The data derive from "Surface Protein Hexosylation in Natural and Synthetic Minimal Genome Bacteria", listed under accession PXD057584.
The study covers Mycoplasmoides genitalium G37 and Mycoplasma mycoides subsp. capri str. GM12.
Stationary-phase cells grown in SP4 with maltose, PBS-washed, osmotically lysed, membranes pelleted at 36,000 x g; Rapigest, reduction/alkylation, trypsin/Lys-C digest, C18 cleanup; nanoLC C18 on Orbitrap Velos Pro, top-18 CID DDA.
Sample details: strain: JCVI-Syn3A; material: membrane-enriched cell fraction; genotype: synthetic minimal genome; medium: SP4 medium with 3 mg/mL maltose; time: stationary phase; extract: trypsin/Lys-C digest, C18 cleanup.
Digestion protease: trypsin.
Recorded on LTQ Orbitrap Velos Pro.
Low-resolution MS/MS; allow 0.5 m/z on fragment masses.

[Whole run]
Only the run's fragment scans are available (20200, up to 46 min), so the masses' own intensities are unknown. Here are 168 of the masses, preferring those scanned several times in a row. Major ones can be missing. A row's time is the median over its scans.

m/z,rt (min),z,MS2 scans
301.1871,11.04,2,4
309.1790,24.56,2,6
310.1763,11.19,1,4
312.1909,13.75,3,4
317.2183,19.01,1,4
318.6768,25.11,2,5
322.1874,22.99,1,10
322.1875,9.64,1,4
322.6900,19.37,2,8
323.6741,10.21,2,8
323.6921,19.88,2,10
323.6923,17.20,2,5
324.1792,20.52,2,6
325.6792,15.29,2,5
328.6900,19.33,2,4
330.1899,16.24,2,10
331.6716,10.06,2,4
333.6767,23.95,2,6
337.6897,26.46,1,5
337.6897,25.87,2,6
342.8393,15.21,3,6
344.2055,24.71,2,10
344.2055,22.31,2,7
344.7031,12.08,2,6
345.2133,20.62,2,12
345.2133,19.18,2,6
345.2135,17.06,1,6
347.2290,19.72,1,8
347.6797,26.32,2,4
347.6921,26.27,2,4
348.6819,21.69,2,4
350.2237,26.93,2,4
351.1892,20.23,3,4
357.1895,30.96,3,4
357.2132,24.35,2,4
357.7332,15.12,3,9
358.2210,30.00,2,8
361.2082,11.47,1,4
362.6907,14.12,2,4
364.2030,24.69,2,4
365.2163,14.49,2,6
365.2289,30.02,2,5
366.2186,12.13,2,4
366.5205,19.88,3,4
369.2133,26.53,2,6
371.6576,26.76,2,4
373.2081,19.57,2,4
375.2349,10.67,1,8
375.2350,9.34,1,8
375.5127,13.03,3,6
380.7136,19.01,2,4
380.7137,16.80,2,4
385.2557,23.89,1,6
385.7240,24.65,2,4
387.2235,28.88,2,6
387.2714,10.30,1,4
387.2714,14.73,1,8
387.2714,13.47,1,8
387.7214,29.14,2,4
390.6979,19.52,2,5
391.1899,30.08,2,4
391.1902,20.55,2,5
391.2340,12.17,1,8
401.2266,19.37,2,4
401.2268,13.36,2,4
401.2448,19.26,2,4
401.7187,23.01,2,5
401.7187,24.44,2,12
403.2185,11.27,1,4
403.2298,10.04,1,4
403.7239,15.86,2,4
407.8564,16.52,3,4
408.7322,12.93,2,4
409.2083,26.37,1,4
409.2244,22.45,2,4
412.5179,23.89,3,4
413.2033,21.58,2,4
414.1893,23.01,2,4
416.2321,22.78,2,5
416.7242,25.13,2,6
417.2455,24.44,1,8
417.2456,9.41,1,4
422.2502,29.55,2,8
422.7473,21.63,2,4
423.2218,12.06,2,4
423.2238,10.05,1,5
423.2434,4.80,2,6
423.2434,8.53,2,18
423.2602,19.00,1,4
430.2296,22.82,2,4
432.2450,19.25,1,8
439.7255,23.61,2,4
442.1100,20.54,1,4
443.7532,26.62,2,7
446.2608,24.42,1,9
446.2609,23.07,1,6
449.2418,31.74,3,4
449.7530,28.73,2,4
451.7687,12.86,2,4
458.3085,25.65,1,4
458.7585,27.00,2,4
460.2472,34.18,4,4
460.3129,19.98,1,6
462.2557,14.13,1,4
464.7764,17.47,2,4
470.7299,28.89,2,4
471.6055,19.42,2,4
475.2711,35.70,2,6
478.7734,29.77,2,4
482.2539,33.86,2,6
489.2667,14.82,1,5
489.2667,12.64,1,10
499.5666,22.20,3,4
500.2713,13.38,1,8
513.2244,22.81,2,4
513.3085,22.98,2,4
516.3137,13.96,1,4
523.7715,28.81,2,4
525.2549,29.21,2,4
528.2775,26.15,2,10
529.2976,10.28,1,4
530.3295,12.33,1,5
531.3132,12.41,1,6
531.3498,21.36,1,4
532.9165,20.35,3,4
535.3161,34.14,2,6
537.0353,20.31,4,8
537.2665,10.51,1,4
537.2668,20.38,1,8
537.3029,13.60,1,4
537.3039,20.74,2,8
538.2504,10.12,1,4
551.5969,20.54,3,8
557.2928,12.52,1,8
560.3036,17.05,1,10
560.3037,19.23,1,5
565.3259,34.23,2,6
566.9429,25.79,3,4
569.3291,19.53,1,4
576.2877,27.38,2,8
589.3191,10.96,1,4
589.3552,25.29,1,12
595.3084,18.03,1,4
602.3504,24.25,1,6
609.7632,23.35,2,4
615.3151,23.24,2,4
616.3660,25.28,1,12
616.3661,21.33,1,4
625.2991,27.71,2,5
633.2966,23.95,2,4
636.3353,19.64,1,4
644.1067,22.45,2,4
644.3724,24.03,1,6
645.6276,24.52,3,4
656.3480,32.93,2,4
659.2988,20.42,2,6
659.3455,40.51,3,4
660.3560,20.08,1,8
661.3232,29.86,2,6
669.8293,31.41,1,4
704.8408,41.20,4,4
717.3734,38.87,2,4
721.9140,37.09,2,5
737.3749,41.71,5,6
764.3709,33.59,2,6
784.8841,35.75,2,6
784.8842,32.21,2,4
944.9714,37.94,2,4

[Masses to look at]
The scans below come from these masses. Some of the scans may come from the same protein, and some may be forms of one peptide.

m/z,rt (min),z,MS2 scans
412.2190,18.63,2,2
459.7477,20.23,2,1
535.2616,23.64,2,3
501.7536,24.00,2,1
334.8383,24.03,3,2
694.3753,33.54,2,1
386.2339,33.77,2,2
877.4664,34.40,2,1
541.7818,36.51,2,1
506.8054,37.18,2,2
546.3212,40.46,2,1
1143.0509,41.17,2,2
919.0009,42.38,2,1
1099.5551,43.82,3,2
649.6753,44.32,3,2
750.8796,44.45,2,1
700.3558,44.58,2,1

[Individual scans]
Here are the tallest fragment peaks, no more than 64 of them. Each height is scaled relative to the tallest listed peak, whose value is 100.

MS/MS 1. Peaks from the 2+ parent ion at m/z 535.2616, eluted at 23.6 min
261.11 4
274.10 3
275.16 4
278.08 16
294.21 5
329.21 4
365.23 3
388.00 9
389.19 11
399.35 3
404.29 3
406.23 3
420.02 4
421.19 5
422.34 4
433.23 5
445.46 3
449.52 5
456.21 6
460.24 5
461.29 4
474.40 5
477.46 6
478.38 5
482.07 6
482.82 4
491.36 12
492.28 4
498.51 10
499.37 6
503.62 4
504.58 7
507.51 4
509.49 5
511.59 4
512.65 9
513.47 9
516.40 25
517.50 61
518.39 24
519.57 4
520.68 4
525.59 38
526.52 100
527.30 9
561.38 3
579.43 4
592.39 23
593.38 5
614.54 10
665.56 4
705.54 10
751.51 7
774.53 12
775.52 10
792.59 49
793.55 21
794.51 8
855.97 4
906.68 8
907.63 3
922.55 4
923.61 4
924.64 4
Best candidate: YNSLTSEQK (confidence 99%)
Peaks accounted for: 275.16: y(2); 404.29: y(3); 491.36: y(4); 592.39: y(5); 705.54: y(6); 792.59: y(7); 278.08: b(2); 365.23: b(3); 579.43: b(5); 474.40: y(4)-NH3; 774.53: y(7)-H2O; 388.00: y(7)-H2O++; 261.11: b(2)-NH3; 460.24: b(4)-H2O; 561.38: b(5)-H2O; 526.52: precursor-H2O++; 492.28: y(4) isotope; 593.38: y(5) isotope; 793.55: y(7) isotope

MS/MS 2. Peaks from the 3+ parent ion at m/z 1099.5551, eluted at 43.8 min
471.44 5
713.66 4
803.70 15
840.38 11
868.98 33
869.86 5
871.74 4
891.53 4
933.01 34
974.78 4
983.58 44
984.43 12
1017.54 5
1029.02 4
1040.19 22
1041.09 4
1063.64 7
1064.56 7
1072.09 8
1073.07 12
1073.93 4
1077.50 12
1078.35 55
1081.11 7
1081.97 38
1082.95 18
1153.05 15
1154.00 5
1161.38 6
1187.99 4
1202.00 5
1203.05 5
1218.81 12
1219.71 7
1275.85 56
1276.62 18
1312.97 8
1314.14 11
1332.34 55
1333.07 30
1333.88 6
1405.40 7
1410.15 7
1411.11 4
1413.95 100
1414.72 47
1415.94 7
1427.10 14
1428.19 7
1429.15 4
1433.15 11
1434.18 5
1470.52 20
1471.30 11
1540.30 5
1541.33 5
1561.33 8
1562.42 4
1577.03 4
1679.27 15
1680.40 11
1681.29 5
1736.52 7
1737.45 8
Best candidate: DDQIYINDELITKPVINC[Carbamidomethyl]APIDEIFGYK (confidence 50%)
Peaks accounted for: 871.74: y(7); 1081.97: y(9); 1153.05: y(10); 1312.97: y(11); 1427.10: y(12); 1333.07: b(11); 1202.00: b(10)-H2O; 1082.95: y(9) isotope; 1154.00: y(10) isotope; 1333.88: b(11) isotope; 1428.19: y(12) isotope

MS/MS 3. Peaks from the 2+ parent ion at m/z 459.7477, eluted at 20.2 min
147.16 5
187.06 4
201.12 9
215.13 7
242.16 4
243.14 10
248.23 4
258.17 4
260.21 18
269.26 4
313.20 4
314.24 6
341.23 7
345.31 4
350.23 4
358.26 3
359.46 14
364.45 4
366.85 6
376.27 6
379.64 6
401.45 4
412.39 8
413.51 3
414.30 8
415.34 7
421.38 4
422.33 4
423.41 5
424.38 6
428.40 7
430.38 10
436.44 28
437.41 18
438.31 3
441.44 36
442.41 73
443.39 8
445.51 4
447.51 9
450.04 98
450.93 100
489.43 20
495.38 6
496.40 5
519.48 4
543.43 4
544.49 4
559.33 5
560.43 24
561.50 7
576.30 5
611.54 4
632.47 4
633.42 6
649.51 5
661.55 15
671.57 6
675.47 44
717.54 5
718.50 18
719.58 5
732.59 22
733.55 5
Best candidate: ADATALQTK (confidence 99%)
Peaks accounted for: 147.16: y(1); 248.23: y(2); 376.27: y(3); 489.43: y(4); 560.43: y(5); 661.55: y(6); 732.59: y(7); 258.17: b(3); 430.38: b(5); 671.57: b(7); 341.23: b(4)-H2O; 412.39: b(5)-H2O; 450.93: precursor-H2O++; 561.50: y(5) isotope; 733.55: y(7) isotope

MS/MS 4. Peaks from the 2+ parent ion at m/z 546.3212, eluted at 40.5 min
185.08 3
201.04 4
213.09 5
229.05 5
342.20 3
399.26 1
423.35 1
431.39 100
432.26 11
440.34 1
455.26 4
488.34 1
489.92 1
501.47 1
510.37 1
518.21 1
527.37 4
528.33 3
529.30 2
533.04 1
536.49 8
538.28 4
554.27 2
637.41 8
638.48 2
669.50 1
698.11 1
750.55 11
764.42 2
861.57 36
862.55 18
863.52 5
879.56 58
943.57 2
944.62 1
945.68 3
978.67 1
Best candidate: LVELVDYLK (confidence 99%)
Peaks accounted for: 538.28: y(4); 637.41: y(5); 750.55: y(6); 879.56: y(7); 213.09: b(2); 342.20: b(3); 455.26: b(4); 945.68: b(8); 431.39: y(7)-H2O++; 536.49: b(5)-H2O; 185.08: a(2); 638.48: y(5) isotope

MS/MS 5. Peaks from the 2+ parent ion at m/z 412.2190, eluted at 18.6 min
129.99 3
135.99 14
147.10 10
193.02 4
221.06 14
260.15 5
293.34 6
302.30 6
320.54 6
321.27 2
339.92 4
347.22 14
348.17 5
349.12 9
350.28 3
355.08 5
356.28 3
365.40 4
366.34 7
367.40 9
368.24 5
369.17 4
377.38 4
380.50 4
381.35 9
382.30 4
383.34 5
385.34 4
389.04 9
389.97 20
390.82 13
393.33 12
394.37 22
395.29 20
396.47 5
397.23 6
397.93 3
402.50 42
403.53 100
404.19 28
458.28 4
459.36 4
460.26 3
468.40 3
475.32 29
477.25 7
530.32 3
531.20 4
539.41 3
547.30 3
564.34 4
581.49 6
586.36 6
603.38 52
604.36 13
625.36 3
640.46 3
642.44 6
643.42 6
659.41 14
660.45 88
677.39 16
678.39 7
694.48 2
Best candidate: YGQQSIK (confidence 95%)
Peaks accounted for: 147.10: y(1); 260.15: y(2); 347.22: y(3); 475.32: y(4); 603.38: y(5); 660.45: y(6); 221.06: b(2); 349.12: b(3); 477.25: b(4); 564.34: b(5); 677.39: b(6); 458.28: y(4)-NH3; 586.36: y(5)-NH3; 642.44: y(6)-H2O; 547.30: b(5)-NH3; 659.41: b(6)-H2O; 321.27: a(3); 403.53: precursor-H2O++; 604.36: y(5) isotope; 678.39: b(6) isotope

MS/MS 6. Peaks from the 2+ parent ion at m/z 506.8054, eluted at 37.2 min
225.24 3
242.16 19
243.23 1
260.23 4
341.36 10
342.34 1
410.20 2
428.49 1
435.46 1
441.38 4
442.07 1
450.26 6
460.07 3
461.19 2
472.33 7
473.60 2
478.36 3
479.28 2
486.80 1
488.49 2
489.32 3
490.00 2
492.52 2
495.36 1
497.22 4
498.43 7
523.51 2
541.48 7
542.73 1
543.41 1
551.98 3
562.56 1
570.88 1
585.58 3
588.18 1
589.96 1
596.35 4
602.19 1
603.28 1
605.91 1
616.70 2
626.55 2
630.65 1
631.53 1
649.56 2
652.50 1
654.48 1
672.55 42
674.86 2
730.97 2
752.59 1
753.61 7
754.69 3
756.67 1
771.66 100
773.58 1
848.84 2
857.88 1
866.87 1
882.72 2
Best candidate: IQVSLPDIK (confidence 99%)
Peaks accounted for: 260.23: y(2); 472.33: y(4); 585.58: y(5); 672.55: y(6); 771.66: y(7); 242.16: b(2); 341.36: b(3); 541.48: b(5); 225.24: b(2)-NH3

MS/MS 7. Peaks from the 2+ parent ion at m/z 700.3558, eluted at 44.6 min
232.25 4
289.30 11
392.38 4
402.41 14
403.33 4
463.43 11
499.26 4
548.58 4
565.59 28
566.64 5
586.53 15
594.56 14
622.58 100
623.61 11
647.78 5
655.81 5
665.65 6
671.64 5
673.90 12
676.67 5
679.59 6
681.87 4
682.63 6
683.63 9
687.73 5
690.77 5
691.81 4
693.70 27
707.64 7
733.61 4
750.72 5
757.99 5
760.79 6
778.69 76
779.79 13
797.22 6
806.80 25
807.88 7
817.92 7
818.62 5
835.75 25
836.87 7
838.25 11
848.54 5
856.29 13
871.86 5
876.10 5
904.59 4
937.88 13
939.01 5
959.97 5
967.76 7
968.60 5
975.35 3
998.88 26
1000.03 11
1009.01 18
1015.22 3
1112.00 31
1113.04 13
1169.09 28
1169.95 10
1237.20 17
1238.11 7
Best candidate: DLYAMIAGYLGGR (confidence 99%)
Peaks accounted for: 232.25: y(2); 289.30: y(3); 402.41: y(4); 565.59: y(5); 622.58: y(6); 693.70: y(7); 806.80: y(8); 937.88: y(9); 1009.01: y(10); 586.53: y(11)++; 392.38: b(3); 463.43: b(4); 594.56: b(5); 707.64: b(6); 778.69: b(7); 835.75: b(8); 998.88: b(9); 1112.00: b(10); 548.58: y(5)-NH3; 676.67: y(7)-NH3; 760.79: b(7)-H2O; 750.72: a(7); 403.33: y(4) isotope; 623.61: y(6) isotope; 779.79: b(7) isotope; 807.88: y(8) isotope; 836.87: b(8) isotope; 939.01: y(9) isotope; 1000.03: b(9) isotope; 1113.04: b(10) isotope

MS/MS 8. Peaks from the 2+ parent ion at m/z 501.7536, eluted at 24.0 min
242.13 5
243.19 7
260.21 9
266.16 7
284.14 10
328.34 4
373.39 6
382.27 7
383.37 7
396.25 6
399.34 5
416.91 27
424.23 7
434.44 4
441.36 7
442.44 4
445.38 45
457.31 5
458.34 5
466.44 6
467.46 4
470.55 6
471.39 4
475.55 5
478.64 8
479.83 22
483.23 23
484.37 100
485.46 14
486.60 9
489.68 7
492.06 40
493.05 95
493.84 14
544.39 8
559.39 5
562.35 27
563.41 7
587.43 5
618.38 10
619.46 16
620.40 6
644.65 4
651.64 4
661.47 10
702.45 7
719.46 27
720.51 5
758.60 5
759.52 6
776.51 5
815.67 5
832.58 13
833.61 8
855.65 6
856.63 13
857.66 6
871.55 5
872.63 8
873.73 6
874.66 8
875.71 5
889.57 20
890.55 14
Best candidate: IGGNVYDHK (confidence 99%)
Peaks accounted for: 284.14: y(2); 399.34: y(3); 562.35: y(4); 661.47: y(5); 832.58: y(7); 416.91: y(7)++; 889.57: y(8); 445.38: y(8)++; 441.36: b(5); 719.46: b(7); 856.63: b(8); 382.27: y(3)-NH3; 544.39: y(4)-H2O; 871.55: y(8)-H2O; 587.43: b(6)-NH3; 702.45: b(7)-NH3; 493.05: precursor-H2O++; 563.41: y(4) isotope; 720.51: b(7) isotope; 833.61: y(7) isotope; 857.66: b(8) isotope; 890.55: y(8) isotope

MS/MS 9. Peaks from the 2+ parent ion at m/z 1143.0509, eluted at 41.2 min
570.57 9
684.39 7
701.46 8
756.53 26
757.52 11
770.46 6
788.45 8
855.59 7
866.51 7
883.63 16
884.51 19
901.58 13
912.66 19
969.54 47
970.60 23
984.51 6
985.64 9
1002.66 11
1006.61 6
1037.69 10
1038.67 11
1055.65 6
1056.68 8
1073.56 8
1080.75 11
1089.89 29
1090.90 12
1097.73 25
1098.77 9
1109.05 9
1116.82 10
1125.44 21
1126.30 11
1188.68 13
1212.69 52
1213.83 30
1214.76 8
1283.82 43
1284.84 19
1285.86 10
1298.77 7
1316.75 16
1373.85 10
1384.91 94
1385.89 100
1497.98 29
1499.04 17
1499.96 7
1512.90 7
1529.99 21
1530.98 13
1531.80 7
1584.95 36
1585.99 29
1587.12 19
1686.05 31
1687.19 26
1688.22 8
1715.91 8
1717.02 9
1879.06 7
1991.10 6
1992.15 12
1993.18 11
Best candidate: NAADDITSLTADQGGVGEYIFK (confidence 99%)
Peaks accounted for: 570.57: y(4); 756.53: y(6); 855.59: y(7); 912.66: y(8); 969.54: y(9); 1097.73: y(10); 1212.69: y(11); 1283.82: y(12); 1384.91: y(13); 1497.98: y(14); 1584.95: y(15); 1686.05: y(16); 701.46: b(7); 788.45: b(8); 901.58: b(9); 1002.66: b(10); 1073.56: b(11); 1188.68: b(12); 1316.75: b(13); 1373.85: b(14); 1529.99: b(16); 1715.91: b(18); 1879.06: b(19); 1992.15: b(20); 1080.75: y(10)-NH3; 684.39: b(7)-NH3; 770.46: b(8)-H2O; 883.63: b(9)-H2O; 884.51: b(9)-NH3; 984.51: b(10)-H2O; 985.64: b(10)-NH3; 1055.65: b(11)-H2O; 1056.68: b(11)-NH3; 1298.77: b(13)-H2O; 1512.90: b(16)-NH3; 757.52: y(6) isotope; 970.60: y(9) isotope; 1098.77: y(10) isotope; 1213.83: y(11) isotope; 1284.84: y(12) isotope; 1385.89: y(13) isotope; 1499.04: y(14) isotope; 1530.98: b(16) isotope; 1585.99: y(15) isotope; 1687.19: y(16) isotope; 1717.02: b(18) isotope; 1993.18: b(20) isotope

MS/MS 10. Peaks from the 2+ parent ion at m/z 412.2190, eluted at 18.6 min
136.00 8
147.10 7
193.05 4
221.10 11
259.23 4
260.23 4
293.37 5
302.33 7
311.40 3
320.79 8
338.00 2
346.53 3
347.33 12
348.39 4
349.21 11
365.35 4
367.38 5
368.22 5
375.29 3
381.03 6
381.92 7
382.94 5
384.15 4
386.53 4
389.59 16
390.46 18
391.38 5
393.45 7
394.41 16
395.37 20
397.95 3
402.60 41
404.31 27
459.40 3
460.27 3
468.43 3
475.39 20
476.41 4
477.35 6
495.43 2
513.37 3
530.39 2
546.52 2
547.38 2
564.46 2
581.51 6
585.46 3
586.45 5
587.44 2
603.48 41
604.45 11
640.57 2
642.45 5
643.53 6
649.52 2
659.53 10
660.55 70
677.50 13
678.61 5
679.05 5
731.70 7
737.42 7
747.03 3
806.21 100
Same precursor as scan 5 and at about the same time. Recurring here: that scan's b(5), b(6), y(1), y(2), y(3), y(4), y(5) and y(6).
Best candidate: YGQQSIK (confidence 95%)
Peaks accounted for: 147.10: y(1); 260.23: y(2); 347.33: y(3); 475.39: y(4); 603.48: y(5); 660.55: y(6); 221.10: b(2); 349.21: b(3); 477.35: b(4); 564.46: b(5); 677.50: b(6); 585.46: y(5)-H2O; 586.45: y(5)-NH3; 642.45: y(6)-H2O; 643.53: y(6)-NH3; 460.27: b(4)-NH3; 659.53: b(6)-H2O; 476.41: y(4) isotope; 587.44: y(5)-NH3 isotope; 604.45: y(5) isotope; 678.61: b(6) isotope

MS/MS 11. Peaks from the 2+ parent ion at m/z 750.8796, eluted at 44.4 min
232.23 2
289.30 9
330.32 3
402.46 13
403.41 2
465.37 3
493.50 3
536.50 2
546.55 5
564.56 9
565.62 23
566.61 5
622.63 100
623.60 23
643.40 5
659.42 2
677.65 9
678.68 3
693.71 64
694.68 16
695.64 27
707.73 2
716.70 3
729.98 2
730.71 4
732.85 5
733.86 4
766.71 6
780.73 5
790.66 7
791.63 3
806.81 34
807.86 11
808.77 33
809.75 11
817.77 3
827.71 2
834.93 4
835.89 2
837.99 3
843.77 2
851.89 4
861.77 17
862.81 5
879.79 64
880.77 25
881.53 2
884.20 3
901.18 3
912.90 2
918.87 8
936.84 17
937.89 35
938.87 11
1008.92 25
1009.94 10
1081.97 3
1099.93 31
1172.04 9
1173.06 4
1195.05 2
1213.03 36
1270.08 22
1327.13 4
Compared with scan 7, this peptide measures about 101.05 Da heavier. Recurring here: scan 7's y(4), y(5), y(6), y(7), y(8), y(9) and y(10). Shifted by that mass: that scan's b(3) to 493.50 (b(4) here), b(4) to 564.56 (b(5) here), b(5) to 695.64 (b(6) here), b(6) to 808.77 (b(7) here), b(7) to 879.79 (b(8) here).
Best candidate: TDLYAMIAGYLGGR (confidence 99%)
Peaks accounted for: 402.46: y(4); 565.62: y(5); 622.63: y(6); 693.71: y(7); 806.81: y(8); 937.89: y(9); 1008.92: y(10); 1172.04: y(11); 493.50: b(4); 564.56: b(5); 695.64: b(6); 808.77: b(7); 879.79: b(8); 936.84: b(9); 1099.93: b(10); 1213.03: b(11); 1270.08: b(12); 1327.13: b(13); 546.55: b(5)-H2O; 677.65: b(6)-H2O; 790.66: b(7)-H2O; 861.77: b(8)-H2O; 918.87: b(9)-H2O; 1081.97: b(10)-H2O; 1195.05: b(11)-H2O; 780.73: a(7); 403.41: y(4) isotope; 566.61: y(5) isotope; 623.60: y(6) isotope; 694.68: y(7) isotope; 791.63: b(7)-H2O isotope; 807.86: y(8) isotope; 809.75: b(7) isotope; 862.81: b(8)-H2O isotope; 880.77: b(8) isotope; 938.87: y(9) isotope; 1009.94: y(10) isotope; 1173.06: y(11) isotope

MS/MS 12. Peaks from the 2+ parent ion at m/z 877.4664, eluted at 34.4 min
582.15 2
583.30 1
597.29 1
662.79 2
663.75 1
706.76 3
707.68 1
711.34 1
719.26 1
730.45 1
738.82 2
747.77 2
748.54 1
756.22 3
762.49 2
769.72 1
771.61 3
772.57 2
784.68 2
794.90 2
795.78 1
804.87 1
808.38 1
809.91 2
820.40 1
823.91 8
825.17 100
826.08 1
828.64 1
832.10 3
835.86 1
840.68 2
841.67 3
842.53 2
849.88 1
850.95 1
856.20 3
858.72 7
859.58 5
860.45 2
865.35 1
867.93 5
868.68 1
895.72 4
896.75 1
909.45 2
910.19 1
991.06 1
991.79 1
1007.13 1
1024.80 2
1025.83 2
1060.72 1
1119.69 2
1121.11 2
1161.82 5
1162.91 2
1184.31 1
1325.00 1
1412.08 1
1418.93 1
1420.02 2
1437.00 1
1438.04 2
Best candidate: EIVSYHESGHALIGLK via the M+1 peak (confidence 99%)
Peaks accounted for: 895.72: y(9); 1024.80: y(10); 1161.82: y(11); 706.76: y(13)++; 756.22: y(14)++; 858.72: b(7); 896.75: y(9) isotope; 1025.83: y(10) isotope; 1162.91: y(11) isotope

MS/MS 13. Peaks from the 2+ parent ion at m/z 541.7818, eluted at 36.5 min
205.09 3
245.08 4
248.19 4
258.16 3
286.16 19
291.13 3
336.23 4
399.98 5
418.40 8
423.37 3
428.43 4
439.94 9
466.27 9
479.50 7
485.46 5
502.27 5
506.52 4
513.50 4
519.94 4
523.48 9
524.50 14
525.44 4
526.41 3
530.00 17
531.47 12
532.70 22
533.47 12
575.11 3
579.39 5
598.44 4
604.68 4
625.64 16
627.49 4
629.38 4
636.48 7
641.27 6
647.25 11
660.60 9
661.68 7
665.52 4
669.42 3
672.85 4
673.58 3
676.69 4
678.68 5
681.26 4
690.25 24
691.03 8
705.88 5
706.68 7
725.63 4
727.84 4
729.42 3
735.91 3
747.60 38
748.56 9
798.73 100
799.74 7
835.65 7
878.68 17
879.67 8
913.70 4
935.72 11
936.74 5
Best candidate: FGMSELGITK (confidence 99%)
Peaks accounted for: 418.40: y(4); 531.47: y(5); 660.60: y(6); 747.60: y(7); 878.68: y(8); 439.94: y(8)++; 935.72: y(9); 336.23: b(3); 423.37: b(4); 665.52: b(6); 835.65: b(8); 513.50: y(5)-H2O; 748.56: y(7) isotope; 879.67: y(8) isotope

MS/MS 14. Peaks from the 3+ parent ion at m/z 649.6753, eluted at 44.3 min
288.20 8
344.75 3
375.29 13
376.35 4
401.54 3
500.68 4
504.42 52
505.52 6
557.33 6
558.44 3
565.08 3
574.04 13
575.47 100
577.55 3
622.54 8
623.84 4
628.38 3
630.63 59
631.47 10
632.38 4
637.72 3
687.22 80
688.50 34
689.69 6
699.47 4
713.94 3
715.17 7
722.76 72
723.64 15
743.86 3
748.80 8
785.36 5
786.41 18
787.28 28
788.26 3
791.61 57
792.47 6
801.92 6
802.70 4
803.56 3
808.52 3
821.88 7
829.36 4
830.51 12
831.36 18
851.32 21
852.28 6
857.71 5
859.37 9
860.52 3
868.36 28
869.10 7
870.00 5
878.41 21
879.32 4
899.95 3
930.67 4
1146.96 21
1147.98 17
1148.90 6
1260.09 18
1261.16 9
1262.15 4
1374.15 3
Best candidate: VISENMETLELLAESLR (confidence 99%)
Peaks accounted for: 288.20: y(2); 375.29: y(3); 504.42: y(4); 575.47: y(5); 688.50: y(6); 930.67: y(8); 637.72: y(11)++; 868.36: y(15)++; 574.04: b(10)++; 630.63: b(11)++; 687.22: b(12)++; 722.76: b(13)++; 787.28: b(14)++; 830.51: b(15)++; 557.33: y(5)-H2O; 786.41: b(7)-NH3; 878.41: b(16)-H2O++; 859.37: y(15)-H2O++ or y(15)-NH3++; 376.35: y(3) isotope; 505.52: y(4) isotope; 689.69: y(6) isotope

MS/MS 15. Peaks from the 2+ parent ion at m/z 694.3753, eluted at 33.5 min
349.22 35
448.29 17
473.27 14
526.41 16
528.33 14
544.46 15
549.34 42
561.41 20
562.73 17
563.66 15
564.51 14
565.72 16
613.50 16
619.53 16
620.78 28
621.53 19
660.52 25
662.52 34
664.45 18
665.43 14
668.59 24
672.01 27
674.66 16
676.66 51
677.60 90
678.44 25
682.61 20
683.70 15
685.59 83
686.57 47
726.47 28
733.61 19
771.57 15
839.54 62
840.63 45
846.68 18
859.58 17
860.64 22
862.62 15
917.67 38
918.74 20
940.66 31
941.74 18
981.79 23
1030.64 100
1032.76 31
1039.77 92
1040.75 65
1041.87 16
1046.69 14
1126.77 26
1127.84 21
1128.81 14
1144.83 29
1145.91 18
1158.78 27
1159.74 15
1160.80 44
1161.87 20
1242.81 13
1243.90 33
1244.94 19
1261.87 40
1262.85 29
Best candidate: TQKPASLLTVSNE (confidence 99%)
Peaks accounted for: 349.22: y(3); 448.29: y(4); 549.34: y(5); 662.52: y(6); 862.62: y(8); 1030.64: y(10); 1158.78: y(11); 526.41: b(5); 613.50: b(6); 726.47: b(7); 839.54: b(8); 940.66: b(9); 1039.77: b(10); 1126.77: b(11); 685.59: precursor-H2O++; 941.74: b(9) isotope; 1040.75: b(10) isotope; 1127.84: b(11) isotope; 1159.74: y(11) isotope

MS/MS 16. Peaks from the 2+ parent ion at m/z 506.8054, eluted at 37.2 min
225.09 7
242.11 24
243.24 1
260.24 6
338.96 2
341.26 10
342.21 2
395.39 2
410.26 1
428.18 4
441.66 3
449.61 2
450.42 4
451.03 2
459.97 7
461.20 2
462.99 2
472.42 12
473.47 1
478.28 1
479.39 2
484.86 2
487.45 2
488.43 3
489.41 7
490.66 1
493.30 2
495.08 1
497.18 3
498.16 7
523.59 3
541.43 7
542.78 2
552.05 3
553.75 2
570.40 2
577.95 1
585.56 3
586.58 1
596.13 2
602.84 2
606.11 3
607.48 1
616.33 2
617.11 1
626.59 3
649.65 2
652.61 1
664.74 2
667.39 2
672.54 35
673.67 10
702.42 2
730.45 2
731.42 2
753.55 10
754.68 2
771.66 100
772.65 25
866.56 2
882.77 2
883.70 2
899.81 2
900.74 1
The same precursor as scan 6 and at about the same time. Recurring here: scan 6's b(2), b(3), b(5), y(2), y(4), y(5), y(6) and y(7).
Best candidate: IQVSLPDIK (confidence 99%)
Peaks accounted for: 260.24: y(2); 472.42: y(4); 585.56: y(5); 672.54: y(6); 771.66: y(7); 899.81: y(8); 450.42: y(8)++; 242.11: b(2); 341.26: b(3); 428.18: b(4); 541.43: b(5); 753.55: b(7); 225.09: b(2)-NH3; 523.59: b(5)-H2O; 473.47: y(4) isotope; 586.58: y(5) isotope; 673.67: y(6) isotope; 754.68: b(7) isotope; 772.65: y(7) isotope; 900.74: y(8) isotope

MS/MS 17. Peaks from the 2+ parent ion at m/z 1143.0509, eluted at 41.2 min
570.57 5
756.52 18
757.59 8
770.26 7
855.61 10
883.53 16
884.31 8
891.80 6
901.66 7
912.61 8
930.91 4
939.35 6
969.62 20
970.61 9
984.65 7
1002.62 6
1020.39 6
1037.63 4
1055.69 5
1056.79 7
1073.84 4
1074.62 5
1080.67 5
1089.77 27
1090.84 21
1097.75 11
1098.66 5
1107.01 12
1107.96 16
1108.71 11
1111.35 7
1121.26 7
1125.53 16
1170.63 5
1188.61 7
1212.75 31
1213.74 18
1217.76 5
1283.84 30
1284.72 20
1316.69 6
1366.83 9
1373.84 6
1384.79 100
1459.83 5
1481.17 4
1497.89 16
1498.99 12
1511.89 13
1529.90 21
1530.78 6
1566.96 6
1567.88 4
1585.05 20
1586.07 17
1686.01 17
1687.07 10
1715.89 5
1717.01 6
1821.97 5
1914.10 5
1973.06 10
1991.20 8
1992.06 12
The same precursor as scan 9 and at about the same time. The peaks in common include scan 9's y(9), y(10), y(11), y(12), y(13), y(14), y(15) and y(16).
Best candidate: NAADDITSLTADQGGVGEYIFK (confidence 99%)
Peaks accounted for: 570.57: y(4); 756.52: y(6); 855.61: y(7); 912.61: y(8); 969.62: y(9); 1097.75: y(10); 1212.75: y(11); 1283.84: y(12); 1384.79: y(13); 1497.89: y(14); 1585.05: y(15); 1686.01: y(16); 1914.10: y(18); 901.66: b(9); 1002.62: b(10); 1073.84: b(11); 1188.61: b(12); 1316.69: b(13); 1373.84: b(14); 1529.90: b(16); 1715.89: b(18); 1992.06: b(20); 1080.67: y(10)-NH3; 1366.83: y(13)-H2O; 1566.96: y(15)-H2O; 883.53: b(9)-H2O; 984.65: b(10)-H2O; 1055.69: b(11)-H2O; 1170.63: b(12)-H2O; 1511.89: b(16)-H2O; 757.59: y(6) isotope; 970.61: y(9) isotope; 1098.66: y(10) isotope; 1213.74: y(11) isotope; 1284.72: y(12) isotope; 1498.99: y(14) isotope; 1530.78: b(16) isotope; 1586.07: y(15) isotope; 1687.07: y(16) isotope; 1717.01: b(18) isotope

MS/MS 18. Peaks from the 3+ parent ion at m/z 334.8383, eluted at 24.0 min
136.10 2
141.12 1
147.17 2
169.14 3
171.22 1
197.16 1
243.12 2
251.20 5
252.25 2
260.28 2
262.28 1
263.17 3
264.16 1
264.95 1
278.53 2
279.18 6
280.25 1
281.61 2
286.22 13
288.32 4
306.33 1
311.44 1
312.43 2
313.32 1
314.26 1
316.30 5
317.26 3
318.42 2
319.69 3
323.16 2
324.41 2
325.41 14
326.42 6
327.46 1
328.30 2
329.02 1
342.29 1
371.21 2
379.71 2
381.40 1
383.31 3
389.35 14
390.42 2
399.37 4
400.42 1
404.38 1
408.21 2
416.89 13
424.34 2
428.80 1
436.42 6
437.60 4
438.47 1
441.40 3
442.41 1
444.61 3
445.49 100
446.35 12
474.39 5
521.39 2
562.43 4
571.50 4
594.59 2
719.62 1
The same neutral mass as scan 8, in a different charge state and at about the same time. Shared peaks include scan 8's b(5), y(3), y(4), y(7)++ and y(8)++.
Best candidate: IGGNVYDHK (confidence 98%)
Peaks accounted for: 147.17: y(1); 399.37: y(3); 562.43: y(4); 416.89: y(7)++; 445.49: y(8)++; 441.40: b(5); 325.41: b(4)-NH3; 400.42: y(3) isotope; 442.41: b(5) isotope

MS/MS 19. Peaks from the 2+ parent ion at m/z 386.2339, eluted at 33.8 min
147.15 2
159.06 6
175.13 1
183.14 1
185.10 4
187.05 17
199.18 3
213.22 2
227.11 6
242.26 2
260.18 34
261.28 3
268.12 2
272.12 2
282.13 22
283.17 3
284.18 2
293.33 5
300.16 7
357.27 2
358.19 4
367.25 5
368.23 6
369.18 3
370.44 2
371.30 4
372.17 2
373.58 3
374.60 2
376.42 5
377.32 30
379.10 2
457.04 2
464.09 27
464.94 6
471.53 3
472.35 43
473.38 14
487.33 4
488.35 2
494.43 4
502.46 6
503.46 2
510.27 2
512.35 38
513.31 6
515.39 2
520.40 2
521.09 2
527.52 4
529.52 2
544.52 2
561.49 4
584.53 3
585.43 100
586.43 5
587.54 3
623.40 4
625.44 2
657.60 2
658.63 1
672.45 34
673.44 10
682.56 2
Against scan 6, this peptide measures about 241.14 Da lighter. The peaks in common include scan 6's y(2), y(4), y(5) and y(6). Moved by the same mass: that scan's b(5) to 300.16 (b(3) here).
Best candidate: VSLPDIK (confidence 98%)
Peaks accounted for: 147.15: y(1); 260.18: y(2); 472.35: y(4); 585.43: y(5); 672.45: y(6); 187.05: b(2); 300.16: b(3); 512.35: b(5); 357.27: y(3)-H2O; 282.13: b(3)-H2O; 159.06: a(2); 377.32: precursor-H2O++; 473.38: y(4) isotope; 513.31: b(5) isotope; 586.43: y(5) isotope; 673.44: y(6) isotope

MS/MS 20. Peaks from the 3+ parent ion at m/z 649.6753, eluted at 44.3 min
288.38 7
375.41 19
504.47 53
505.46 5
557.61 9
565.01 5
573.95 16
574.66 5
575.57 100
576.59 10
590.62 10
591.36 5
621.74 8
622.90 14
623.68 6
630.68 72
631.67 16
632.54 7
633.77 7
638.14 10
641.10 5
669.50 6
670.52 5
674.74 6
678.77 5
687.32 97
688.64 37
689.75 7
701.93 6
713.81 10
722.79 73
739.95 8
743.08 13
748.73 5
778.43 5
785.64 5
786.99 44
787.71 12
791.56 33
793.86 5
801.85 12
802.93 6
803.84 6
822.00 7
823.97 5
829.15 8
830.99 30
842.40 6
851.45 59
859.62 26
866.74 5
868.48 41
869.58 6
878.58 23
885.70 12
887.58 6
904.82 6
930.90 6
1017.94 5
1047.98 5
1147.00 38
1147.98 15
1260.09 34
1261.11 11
The same precursor as scan 14 and at about the same time. Shared peaks include scan 14's b(11)++, b(12)++, b(13)++, b(14)++, y(3), y(4), y(5) and y(6).
Best candidate: VISENMETLELLAESLR (confidence 99%)
Peaks accounted for: 375.41: y(3); 504.47: y(4); 575.57: y(5); 688.64: y(6); 801.85: y(7); 573.95: b(10)++; 630.68: b(11)++; 687.32: b(12)++; 722.79: b(13)++; 786.99: b(14)++; 557.61: y(5)-H2O; 785.64: b(7)-H2O; 713.81: b(13)-H2O++; 505.46: y(4) isotope; 576.59: y(5) isotope; 689.75: y(6) isotope; 802.93: y(7) isotope

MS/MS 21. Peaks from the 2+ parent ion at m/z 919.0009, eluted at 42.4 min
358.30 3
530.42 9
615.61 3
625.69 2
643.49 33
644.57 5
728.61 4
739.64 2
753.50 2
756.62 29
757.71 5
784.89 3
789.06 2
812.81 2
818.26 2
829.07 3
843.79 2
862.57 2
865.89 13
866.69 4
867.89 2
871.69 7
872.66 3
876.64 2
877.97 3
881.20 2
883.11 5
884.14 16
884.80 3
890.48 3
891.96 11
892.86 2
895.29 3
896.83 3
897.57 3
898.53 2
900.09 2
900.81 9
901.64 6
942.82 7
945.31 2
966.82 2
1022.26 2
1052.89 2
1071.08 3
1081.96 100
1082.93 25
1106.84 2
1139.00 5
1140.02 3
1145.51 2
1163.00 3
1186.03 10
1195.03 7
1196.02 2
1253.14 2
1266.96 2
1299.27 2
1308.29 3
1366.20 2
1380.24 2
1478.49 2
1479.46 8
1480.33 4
Best candidate: [Carbamidomethyl]-IDDELIPLPVNVDSIK (confidence 30%)
Peaks accounted for: 871.69: y(8); 1081.96: y(10); 1195.03: y(11); 530.42: b(4); 643.49: b(5); 756.62: b(6); 615.61: a(5); 728.61: a(6); 644.57: b(5) isotope; 872.66: y(8) isotope; 1082.93: y(10) isotope; 1196.02: y(11) isotope

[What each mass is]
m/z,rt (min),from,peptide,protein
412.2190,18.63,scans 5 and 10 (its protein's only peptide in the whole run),YGQQSIK,Lipoprotein (A0AAE2EIP4) (rests on one peptide)
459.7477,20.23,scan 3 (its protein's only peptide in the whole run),ADATALQTK,mnmG1 (rests on one peptide)
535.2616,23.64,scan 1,YNSLTSEQK,FtsX-like permease family protein (A0AAE2EHA9)
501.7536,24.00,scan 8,IGGNVYDHK,glf
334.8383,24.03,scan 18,IGGNVYDHK,glf
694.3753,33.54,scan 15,TQKPASLLTVSNE,FtsX-like permease family protein (A0AAE2EHA9)
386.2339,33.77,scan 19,VSLPDIK,ftsH
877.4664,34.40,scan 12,EIVSYHESGHALIGLK via the M+1 peak,ftsH
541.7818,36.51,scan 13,FGMSELGITK,ftsH
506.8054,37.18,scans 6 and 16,IQVSLPDIK,ftsH
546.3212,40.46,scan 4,LVELVDYLK,ftsH
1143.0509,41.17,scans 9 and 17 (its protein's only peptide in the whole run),NAADDITSLTADQGGVGEYIFK,Cof-like hydrolase family protein (A0AAE2JT86) (rests on one peptide)
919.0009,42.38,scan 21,[Carbamidomethyl]-IDDELIPLPVNVDSIK (only a guess),"glf, if the peptide is right"
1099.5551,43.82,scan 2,DDQIYINDELITKPVINC[Carbamidomethyl]APIDEIFGYK (uncertain),"glf, if the peptide is right"
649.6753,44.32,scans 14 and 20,VISENMETLELLAESLR,ftsH
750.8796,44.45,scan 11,TDLYAMIAGYLGGR,ftsH
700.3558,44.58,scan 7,DLYAMIAGYLGGR,ftsH

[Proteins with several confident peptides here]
- Scans 1 and 15: 2 peptides of FtsX-like permease family protein (TS59_0506, A0AAE2EHA9, Mycoplasma mycoides). These scans cover residues 1227-1235 and 1742-1754 of its 1754 residues.
- Scans 4, 6, 7, 11, 12, 13, 14, 16, 19 and 20: 8 peptides of ATP-dependent zinc metalloprotease FtsH (ftsH, A0AAE2EIY8, Mycoplasma mycoides). These scans cover residues 182-190, 333-341, 425-440, 476-489, 523-532 and 574-590 of its 648 residues.